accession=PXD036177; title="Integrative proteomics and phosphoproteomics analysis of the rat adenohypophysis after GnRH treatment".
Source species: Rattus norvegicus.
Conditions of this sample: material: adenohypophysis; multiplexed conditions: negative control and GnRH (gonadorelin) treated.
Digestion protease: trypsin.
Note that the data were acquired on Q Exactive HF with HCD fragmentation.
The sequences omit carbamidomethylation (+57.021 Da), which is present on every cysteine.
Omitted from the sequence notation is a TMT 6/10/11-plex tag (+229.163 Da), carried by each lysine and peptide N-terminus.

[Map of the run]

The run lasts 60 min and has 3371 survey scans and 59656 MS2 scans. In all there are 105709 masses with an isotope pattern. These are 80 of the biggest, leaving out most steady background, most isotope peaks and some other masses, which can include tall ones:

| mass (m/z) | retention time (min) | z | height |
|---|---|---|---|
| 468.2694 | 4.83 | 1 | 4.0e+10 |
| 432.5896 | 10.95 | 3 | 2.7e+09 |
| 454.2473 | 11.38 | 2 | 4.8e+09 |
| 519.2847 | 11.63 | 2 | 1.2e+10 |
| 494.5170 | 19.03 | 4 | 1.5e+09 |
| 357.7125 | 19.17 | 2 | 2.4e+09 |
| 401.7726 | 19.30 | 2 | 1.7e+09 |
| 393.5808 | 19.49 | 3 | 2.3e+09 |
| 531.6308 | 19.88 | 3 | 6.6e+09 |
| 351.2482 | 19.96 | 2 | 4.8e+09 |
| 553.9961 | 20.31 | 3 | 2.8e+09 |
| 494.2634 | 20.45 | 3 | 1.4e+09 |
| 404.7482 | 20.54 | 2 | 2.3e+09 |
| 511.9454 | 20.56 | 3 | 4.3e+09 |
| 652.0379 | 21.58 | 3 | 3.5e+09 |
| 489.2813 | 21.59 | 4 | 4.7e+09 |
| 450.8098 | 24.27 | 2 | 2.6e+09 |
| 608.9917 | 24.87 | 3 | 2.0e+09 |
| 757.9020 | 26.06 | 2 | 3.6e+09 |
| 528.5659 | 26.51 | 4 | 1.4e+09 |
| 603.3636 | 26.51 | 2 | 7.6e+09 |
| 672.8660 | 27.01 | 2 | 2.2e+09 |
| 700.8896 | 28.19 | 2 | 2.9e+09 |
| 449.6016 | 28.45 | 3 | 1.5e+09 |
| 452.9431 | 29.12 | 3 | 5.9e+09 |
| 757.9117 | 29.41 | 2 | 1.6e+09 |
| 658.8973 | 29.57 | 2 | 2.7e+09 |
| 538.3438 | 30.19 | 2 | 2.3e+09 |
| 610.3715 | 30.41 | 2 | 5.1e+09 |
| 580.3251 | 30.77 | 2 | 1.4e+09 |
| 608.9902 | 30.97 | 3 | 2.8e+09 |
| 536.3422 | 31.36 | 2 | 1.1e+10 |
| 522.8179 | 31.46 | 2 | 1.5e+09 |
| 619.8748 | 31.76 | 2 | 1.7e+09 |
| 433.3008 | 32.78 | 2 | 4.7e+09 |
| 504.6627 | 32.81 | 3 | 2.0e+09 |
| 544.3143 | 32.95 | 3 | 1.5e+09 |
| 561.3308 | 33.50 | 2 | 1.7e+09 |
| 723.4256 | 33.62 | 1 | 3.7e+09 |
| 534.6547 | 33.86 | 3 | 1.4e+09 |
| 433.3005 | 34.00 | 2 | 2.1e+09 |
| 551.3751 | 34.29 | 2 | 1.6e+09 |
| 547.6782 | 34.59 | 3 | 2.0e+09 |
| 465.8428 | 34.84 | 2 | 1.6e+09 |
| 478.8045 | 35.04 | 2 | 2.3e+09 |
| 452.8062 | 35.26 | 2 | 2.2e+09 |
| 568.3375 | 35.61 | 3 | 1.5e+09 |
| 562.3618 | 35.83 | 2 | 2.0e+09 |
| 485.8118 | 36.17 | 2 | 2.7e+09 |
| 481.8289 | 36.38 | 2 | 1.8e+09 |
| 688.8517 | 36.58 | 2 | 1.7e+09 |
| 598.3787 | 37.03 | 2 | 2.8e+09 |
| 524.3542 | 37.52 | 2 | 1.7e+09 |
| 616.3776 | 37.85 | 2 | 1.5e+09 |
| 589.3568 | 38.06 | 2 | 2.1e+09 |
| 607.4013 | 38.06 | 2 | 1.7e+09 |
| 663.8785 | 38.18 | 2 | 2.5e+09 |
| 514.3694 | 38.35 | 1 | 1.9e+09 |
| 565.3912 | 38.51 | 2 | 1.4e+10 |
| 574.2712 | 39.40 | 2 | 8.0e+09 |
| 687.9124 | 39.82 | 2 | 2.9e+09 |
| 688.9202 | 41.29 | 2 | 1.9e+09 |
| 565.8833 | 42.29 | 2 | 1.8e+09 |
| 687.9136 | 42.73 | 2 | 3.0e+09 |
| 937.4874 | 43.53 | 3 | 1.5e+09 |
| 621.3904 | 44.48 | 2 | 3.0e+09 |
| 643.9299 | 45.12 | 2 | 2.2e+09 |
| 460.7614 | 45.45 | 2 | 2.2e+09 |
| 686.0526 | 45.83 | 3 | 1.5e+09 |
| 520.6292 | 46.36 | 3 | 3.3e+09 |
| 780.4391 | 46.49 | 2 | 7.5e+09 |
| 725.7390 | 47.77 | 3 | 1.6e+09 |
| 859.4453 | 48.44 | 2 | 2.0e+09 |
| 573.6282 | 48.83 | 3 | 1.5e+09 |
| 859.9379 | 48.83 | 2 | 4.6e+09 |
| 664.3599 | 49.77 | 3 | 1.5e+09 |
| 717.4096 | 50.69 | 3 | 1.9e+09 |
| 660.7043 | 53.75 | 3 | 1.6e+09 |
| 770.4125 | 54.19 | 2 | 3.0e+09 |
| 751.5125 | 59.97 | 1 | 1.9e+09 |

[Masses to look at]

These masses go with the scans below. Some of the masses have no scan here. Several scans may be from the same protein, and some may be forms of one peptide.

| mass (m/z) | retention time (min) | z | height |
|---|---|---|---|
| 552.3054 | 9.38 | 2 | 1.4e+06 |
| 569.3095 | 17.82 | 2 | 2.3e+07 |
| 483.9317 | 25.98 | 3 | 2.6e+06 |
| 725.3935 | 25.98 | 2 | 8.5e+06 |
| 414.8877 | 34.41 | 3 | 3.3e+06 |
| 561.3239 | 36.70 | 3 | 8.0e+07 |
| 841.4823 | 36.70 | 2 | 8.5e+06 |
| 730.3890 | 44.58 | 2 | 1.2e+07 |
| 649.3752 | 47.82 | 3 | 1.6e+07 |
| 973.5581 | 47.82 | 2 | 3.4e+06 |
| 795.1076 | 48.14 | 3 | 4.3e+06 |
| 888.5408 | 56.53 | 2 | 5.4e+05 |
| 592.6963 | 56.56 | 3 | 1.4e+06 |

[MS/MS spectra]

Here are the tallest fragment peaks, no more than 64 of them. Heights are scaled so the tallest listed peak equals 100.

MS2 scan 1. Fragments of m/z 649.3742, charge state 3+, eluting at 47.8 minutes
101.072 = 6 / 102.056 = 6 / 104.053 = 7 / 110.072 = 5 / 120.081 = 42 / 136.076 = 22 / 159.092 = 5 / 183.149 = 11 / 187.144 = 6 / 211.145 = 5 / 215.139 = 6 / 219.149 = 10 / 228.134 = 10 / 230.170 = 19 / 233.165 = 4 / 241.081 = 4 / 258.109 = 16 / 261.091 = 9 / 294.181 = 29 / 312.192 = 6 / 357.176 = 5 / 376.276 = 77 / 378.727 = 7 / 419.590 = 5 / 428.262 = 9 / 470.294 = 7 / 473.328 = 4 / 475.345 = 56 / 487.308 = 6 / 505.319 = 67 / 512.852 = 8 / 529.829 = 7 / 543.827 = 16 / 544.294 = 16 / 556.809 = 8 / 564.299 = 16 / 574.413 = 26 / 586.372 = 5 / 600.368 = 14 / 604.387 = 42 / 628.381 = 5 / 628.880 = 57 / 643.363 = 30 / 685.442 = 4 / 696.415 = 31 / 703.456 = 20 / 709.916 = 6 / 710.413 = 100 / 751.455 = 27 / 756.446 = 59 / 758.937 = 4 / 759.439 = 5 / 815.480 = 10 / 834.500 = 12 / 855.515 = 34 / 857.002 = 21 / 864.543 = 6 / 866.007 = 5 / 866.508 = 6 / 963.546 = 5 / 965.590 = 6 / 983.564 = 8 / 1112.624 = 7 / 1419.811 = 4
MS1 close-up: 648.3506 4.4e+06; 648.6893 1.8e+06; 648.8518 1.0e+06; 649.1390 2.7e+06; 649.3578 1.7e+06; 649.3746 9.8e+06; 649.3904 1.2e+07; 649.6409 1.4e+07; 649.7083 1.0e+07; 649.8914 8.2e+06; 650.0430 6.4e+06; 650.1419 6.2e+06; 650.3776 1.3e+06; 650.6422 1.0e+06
Peaks accounted for:
376.276	y1
475.345	y2
574.413	y3
703.456	y4
834.500	y5
963.546	y6
544.294	b3
643.363	b4
756.446	b5
855.515	b6
1112.624	b8
685.442	y4-H2O
357.176	int VQE
101.072	Q immonium
102.056	E immonium
104.053	M immonium
230.170	whole tag
Top hit: AQDVLVQEMEVVK (prob. 0.99)
Source protein: Cell division cycle 5-like protein (Cdc5l, O08837)

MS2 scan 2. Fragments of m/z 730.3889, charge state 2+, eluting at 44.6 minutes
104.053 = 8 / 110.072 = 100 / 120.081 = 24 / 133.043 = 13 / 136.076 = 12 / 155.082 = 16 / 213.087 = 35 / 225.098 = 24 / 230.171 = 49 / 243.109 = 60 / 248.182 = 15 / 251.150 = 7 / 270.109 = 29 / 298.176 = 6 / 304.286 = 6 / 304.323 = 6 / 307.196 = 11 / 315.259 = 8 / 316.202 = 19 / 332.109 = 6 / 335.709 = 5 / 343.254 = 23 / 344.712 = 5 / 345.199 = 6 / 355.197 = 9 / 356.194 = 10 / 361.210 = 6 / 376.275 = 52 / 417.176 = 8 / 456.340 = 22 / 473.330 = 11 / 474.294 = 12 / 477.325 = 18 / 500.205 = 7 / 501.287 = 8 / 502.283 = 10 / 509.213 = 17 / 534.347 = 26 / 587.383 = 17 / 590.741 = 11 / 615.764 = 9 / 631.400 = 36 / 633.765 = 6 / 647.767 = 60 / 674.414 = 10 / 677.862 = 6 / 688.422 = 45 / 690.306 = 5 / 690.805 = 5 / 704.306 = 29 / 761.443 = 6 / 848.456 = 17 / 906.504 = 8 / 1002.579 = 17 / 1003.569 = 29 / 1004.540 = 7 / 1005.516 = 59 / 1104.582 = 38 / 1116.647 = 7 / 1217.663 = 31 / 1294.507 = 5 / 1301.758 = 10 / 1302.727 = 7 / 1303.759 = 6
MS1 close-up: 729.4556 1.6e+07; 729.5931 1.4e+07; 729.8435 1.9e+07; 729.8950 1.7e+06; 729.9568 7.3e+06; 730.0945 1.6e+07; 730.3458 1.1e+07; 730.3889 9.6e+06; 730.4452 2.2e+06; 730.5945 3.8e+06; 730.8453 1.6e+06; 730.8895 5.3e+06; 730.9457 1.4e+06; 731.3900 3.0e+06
Peaks accounted for:
243.109	y2
356.194	y3
361.210	b1
474.294	b2
587.383	b3
674.414	b4
761.443	b5
1005.516	b7
1104.582	b8
1217.663	b9
677.862	b10^2
225.098	y2-H2O
332.109	int SED
104.053	M immonium
110.072	H immonium
230.171	whole tag
Top hit: MLISSEDVLHS (prob. 0.99)
Source protein: Cytochrome c oxidase subunit 2 (Mt-co2, P00406)

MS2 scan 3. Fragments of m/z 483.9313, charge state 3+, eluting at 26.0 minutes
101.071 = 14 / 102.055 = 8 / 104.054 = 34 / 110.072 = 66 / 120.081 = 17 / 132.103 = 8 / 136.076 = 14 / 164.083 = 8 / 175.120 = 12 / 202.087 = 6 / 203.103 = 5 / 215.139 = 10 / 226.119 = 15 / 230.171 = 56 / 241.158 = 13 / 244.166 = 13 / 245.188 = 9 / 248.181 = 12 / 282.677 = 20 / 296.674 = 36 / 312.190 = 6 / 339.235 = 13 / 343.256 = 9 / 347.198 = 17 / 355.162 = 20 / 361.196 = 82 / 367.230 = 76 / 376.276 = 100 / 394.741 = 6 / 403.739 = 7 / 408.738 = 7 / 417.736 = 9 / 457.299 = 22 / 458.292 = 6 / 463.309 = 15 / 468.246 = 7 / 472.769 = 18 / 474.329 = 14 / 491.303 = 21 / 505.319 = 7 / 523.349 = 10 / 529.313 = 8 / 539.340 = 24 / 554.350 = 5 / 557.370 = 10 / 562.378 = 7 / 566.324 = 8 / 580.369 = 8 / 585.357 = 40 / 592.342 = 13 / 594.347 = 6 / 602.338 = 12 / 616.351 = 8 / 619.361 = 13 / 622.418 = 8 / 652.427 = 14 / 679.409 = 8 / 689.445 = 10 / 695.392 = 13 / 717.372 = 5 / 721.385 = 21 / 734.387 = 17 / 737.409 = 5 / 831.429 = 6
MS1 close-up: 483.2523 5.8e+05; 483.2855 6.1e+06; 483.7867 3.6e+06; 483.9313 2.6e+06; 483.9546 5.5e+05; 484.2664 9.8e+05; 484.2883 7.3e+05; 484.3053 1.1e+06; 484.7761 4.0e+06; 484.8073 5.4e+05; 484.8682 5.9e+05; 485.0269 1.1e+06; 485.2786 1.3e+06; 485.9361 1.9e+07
Peaks accounted for:
376.276	y1
491.303	y2
619.361	y3
734.387	y4
343.256	b1
457.299	b2
585.357	b3
831.429	b5
602.338	y3-NH3
717.372	y4-NH3
557.370	a3
101.071	Q immonium
104.054	M immonium
230.171	whole tag
Top hit: LNQMDQDK (prob. 0.99)
Source protein: DNA replication licensing factor MCM2 (Mcm2, D3ZP96)

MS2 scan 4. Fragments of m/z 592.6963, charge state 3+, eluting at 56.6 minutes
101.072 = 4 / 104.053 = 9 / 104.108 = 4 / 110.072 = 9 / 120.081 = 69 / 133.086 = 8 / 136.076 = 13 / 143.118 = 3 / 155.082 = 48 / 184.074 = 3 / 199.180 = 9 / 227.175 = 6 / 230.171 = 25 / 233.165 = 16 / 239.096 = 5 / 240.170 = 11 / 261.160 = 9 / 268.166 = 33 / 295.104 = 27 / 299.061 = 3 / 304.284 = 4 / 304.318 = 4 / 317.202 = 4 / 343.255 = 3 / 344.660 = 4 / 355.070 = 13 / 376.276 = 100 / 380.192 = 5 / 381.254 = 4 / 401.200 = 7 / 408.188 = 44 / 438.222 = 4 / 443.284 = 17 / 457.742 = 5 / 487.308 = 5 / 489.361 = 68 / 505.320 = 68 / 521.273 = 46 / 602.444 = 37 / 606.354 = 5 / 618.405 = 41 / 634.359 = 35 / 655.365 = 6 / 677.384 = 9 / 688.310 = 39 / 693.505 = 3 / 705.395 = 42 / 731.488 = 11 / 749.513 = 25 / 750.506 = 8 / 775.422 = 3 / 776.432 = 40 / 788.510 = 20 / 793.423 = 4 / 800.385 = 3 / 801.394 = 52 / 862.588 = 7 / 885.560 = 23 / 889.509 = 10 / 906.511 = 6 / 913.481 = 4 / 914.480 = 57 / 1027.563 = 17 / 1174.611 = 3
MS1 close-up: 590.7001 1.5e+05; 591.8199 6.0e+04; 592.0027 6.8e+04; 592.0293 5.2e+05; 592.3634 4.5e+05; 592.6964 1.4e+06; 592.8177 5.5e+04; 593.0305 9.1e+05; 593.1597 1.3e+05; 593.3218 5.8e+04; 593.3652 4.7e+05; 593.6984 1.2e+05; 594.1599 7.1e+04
Peaks accounted for:
376.276	y1
489.361	y2
602.444	y3
749.513	y4
688.310	b4
801.394	b5
914.480	b6
1027.563	b7
317.202	a1
120.081	F immonium
230.171	whole tag
Top hit: DNNDLLLFILK (prob. 0.99)
Source protein: DNA replication licensing factor MCM2 (Mcm2, D3ZP96)

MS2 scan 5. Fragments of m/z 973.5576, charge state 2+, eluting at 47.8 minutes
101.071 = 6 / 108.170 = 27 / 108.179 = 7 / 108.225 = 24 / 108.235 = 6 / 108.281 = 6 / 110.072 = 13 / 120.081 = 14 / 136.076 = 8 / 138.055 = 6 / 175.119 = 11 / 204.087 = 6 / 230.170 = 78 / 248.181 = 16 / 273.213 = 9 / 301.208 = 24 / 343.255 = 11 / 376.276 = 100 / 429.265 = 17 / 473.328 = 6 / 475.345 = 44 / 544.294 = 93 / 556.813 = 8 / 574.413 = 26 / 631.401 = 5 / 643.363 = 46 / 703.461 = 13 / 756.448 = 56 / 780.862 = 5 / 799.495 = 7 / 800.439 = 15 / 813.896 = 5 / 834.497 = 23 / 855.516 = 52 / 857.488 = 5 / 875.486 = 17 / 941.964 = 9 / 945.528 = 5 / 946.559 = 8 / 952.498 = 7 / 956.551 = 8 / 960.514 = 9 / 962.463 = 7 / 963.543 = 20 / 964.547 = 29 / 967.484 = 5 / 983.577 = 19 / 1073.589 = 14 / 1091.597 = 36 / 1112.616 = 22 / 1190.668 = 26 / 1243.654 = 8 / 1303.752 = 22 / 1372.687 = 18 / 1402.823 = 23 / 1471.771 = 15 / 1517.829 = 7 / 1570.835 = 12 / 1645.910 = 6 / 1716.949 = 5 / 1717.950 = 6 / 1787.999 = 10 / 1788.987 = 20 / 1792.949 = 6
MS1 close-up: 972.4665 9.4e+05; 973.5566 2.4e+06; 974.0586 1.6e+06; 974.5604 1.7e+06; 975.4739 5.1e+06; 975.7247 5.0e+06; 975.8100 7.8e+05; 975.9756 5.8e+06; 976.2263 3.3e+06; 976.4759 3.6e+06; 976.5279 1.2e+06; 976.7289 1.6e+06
The same neutral mass as scan 1, in a different charge state and at about the same time. Recurring here: scan 1's b6, b8, y1, y2, y3, y4, y5 and y6.
Peaks accounted for:
376.276	y1
475.345	y2
574.413	y3
703.461	y4
834.497	y5
963.543	y6
1091.597	y7
1190.668	y8
1303.752	y9
1402.823	y10
1645.910	y12
301.208	b1
429.265	b2
544.294	b3
643.363	b4
756.448	b5
855.516	b6
983.577	b7
1112.616	b8
1243.654	b9
1372.687	b10
1471.771	b11
1570.835	b12
945.528	y6-H2O
1073.589	y7-H2O
273.213	a1
964.547	precursor-H2O^2
101.071	Q immonium
230.170	whole tag
Top hit: AQDVLVQEMEVVK (prob. 0.99)
Source protein: Cell division cycle 5-like protein (Cdc5l, O08837)

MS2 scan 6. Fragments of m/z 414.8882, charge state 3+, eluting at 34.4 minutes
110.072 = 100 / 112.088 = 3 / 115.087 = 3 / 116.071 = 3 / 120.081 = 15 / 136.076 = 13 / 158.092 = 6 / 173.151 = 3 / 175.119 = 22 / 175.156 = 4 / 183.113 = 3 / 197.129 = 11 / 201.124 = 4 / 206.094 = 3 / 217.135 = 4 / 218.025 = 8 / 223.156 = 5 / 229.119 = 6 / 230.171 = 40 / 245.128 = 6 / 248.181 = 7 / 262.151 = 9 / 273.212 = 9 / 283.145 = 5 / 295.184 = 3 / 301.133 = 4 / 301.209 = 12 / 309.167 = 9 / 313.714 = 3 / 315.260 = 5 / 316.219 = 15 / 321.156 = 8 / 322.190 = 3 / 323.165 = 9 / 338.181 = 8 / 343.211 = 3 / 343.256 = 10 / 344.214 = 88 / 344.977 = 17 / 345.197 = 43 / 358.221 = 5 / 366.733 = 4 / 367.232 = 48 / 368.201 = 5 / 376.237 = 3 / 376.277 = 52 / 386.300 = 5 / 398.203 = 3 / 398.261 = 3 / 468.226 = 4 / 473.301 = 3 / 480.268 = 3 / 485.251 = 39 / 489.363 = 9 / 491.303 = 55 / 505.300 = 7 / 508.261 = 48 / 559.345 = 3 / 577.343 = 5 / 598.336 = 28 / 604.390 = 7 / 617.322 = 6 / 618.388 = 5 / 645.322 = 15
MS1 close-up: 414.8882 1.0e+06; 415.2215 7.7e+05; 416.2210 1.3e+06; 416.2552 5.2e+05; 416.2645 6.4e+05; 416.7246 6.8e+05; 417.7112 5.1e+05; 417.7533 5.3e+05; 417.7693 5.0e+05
Peaks accounted for:
175.119	y1
338.181	y2
485.251	y3
598.336	y4
368.201	y5^2
345.197	b1
508.261	b2
645.322	b3
323.165	b3^2
158.092	y1-NH3
321.156	y2-NH3
468.226	y3-NH3
480.268	a2
617.322	a3
301.133	int YH
110.072	H immonium
112.088	R-NH3 immonium
120.081	F immonium
136.076	Y immonium
230.171	whole tag
Top hit: N(+0.98)YHIFYR (prob. 0.98)
Source protein: Unconventional myosin-VI (Myo6, D4A5I9)

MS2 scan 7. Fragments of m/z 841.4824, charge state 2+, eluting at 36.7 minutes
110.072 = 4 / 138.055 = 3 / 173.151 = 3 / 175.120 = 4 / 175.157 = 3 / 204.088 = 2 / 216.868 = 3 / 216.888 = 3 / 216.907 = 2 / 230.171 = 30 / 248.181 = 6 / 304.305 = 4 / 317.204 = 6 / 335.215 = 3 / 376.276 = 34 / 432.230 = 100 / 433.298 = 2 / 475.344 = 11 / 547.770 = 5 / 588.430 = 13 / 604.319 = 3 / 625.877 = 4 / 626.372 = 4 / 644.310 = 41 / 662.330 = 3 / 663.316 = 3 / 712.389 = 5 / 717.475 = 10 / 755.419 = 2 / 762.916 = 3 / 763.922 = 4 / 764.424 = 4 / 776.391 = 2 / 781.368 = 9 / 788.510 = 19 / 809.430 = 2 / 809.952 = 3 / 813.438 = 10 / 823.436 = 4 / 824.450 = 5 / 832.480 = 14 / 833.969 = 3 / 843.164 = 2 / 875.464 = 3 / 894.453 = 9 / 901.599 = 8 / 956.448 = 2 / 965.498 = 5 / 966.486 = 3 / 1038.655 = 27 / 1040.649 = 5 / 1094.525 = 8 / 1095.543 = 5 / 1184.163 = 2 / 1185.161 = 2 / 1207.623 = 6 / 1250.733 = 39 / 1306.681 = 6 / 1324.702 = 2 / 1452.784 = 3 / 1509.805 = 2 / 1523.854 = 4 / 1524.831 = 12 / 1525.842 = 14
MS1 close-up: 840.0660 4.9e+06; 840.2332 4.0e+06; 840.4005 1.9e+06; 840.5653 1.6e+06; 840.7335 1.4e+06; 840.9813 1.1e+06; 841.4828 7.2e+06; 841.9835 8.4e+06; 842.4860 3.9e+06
Peaks accounted for:
376.276	y1
475.344	y2
588.430	y3
717.475	y4
788.510	y5
901.599	y6
1038.655	y7
1250.733	y9
625.877	y9^2
317.204	b1
432.230	b2
644.310	b4
781.368	b5
894.453	b6
965.498	b7
1094.525	b8
547.770	b8^2
1207.623	b9
604.319	b9^2
1306.681	b10
832.480	precursor-H2O^2
110.072	H immonium
230.171	whole tag
Top hit: SDPDHLAELVK (prob. 0.99)
Source protein: Unconventional myosin-VI (Myo6, D4A5I9)

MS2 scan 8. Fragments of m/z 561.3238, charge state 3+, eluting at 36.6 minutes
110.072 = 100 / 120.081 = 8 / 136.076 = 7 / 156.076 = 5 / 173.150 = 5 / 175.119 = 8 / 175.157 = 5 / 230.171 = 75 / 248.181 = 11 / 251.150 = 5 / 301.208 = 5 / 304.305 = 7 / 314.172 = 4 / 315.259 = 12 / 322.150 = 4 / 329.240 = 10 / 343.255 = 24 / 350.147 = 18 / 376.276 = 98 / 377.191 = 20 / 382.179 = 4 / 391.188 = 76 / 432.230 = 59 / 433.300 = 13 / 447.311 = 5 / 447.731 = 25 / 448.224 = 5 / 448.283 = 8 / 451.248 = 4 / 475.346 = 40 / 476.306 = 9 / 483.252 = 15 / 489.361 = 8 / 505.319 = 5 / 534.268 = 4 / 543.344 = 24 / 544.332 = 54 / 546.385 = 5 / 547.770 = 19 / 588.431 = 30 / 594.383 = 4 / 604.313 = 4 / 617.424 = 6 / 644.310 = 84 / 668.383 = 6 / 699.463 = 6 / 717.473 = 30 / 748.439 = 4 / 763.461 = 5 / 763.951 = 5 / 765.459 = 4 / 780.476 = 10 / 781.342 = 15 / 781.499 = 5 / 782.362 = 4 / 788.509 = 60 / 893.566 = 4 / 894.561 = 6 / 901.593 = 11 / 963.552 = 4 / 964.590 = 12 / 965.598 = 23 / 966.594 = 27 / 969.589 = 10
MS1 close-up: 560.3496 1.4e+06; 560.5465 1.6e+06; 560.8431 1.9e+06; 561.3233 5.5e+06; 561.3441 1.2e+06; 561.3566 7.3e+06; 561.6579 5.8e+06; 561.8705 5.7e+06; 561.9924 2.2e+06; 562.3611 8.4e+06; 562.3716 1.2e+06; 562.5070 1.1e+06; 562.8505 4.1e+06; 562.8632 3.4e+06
Same neutral mass as scan 7, at another charge and at about the same time. Recurring here: that scan's b8^2, b9^2, y1, y2, y3, y4, y5 and y6.
Peaks accounted for:
376.276	y1
475.346	y2
588.431	y3
717.473	y4
788.509	y5
901.593	y6
432.230	b2
644.310	b4
391.188	b5^2
447.731	b6^2
483.252	b7^2
547.770	b8^2
604.313	b9^2
699.463	y4-H2O
382.179	b5-H2O^2
251.150	int HL
314.172	int LAE
350.147	int PDH
534.268	int PDHLA
110.072	H immonium
230.171	whole tag
Top hit: SDPDHLAELVK (prob. 0.99)
Source protein: Unconventional myosin-VI (Myo6, D4A5I9)

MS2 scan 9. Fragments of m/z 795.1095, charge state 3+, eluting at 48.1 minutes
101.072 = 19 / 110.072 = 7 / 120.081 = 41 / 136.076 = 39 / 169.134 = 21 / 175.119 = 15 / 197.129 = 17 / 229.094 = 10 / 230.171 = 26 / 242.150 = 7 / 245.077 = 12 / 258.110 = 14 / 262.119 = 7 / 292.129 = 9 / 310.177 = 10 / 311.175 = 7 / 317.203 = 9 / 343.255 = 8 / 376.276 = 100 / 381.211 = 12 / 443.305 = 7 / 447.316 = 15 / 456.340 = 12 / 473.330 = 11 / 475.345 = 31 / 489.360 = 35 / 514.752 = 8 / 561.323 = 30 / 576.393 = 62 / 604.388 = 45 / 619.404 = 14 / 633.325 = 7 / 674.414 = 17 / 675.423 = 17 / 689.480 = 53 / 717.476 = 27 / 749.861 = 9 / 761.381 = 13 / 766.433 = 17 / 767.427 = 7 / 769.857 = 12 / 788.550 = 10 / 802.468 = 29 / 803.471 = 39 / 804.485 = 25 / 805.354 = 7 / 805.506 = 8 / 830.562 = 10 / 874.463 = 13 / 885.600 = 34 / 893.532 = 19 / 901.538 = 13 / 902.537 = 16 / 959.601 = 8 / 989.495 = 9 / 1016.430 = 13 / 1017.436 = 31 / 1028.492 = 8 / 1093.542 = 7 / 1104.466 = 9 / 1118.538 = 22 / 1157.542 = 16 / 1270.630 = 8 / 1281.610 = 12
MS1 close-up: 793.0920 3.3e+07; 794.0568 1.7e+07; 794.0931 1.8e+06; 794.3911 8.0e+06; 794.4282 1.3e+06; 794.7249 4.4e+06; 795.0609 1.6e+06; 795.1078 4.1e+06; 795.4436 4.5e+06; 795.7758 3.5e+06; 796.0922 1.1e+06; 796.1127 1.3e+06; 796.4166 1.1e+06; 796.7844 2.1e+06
Peaks accounted for:
376.276	y1
475.345	y2
576.393	y3
689.480	y4
788.550	y5
885.600	y6
443.305	y6^2
343.255	b1
456.340	b2
619.404	b3
766.433	b4
1028.492	b6
1157.542	b7
1270.630	b8
1093.542	b7-CH4SO
311.175	int NPV
136.076	Y immonium
230.171	whole tag
Top hit: ILYM(+15.99)M(+15.99)DEINNPVLTVK (prob. 0.99)
Source protein: Cytochrome c oxidase subunit 2 (Mt-co2, P00406)

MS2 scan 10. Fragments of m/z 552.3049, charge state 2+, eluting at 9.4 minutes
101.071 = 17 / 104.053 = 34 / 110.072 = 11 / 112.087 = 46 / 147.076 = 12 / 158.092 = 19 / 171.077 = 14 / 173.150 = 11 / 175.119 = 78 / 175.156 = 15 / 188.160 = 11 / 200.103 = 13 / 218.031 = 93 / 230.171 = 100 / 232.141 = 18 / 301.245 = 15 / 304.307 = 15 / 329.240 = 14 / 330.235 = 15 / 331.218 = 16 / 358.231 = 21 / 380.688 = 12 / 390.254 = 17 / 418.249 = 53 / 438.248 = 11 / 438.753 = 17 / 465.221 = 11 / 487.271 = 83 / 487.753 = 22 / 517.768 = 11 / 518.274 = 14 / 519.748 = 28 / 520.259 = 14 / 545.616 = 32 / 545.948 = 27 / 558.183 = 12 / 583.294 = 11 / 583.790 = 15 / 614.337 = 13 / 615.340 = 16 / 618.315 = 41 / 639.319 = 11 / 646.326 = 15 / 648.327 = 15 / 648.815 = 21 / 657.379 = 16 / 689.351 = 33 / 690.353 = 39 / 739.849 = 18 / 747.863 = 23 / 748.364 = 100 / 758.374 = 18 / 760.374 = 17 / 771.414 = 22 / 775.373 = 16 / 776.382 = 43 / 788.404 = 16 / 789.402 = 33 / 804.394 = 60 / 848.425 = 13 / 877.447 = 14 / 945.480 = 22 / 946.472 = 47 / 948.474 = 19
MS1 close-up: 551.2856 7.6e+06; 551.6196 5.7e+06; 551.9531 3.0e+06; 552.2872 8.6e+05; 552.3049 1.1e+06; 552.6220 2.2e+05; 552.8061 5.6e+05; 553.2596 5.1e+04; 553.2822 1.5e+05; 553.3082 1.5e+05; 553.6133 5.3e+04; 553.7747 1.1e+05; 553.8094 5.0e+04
Peaks accounted for:
175.119	y1
518.274	y5
646.326	y6
775.373	y7
329.240	b1
657.379	b4
771.414	b5
158.092	y1-NH3
301.245	a1
101.071	Q immonium
112.087	R-NH3 immonium
230.171	whole tag
Top hit: VEQANSAR (prob. 0.90)
Source protein: Unconventional myosin-VI (Myo6, D4A5I9)

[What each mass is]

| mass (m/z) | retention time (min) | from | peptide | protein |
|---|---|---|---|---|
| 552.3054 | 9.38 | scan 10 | VEQANSAR | Myo6 |
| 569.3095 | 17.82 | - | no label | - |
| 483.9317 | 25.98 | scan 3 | LNQMDQDK | Mcm2 |
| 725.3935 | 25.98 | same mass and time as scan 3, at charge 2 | LNQMDQDK | Mcm2 |
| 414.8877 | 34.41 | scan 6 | N(+0.98)YHIFYR | Myo6 |
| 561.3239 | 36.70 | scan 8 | SDPDHLAELVK | Myo6 |
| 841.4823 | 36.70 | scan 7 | SDPDHLAELVK | Myo6 |
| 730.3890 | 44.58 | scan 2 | MLISSEDVLHS | Mt-co2 |
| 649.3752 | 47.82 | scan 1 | AQDVLVQEMEVVK | Cdc5l |
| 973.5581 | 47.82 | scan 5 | AQDVLVQEMEVVK | Cdc5l |
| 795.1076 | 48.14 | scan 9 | ILYM(+15.99)M(+15.99)DEINNPVLTVK | Mt-co2 |
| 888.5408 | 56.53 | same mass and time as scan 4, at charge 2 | DNNDLLLFILK | Mcm2 |
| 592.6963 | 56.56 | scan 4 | DNNDLLLFILK | Mcm2 |

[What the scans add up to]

- Scans 2 and 9: 2 peptides of Cytochrome c oxidase subunit 2 (Mt-co2, P00406). These scans cover residues 83-98 and 152-162 of its 227 residues.
- Scans 3 and 4: 2 peptides of DNA replication licensing factor MCM2 (Mcm2, D3ZP96). These scans cover residues 736-743 and 828-838 of its 905 residues.
- Scans 6, 7, 8 and 10: 3 peptides of Unconventional myosin-VI (Myo6, D4A5I9). These scans cover residues 244-250, 413-420 and 772-782 of its 1285 residues.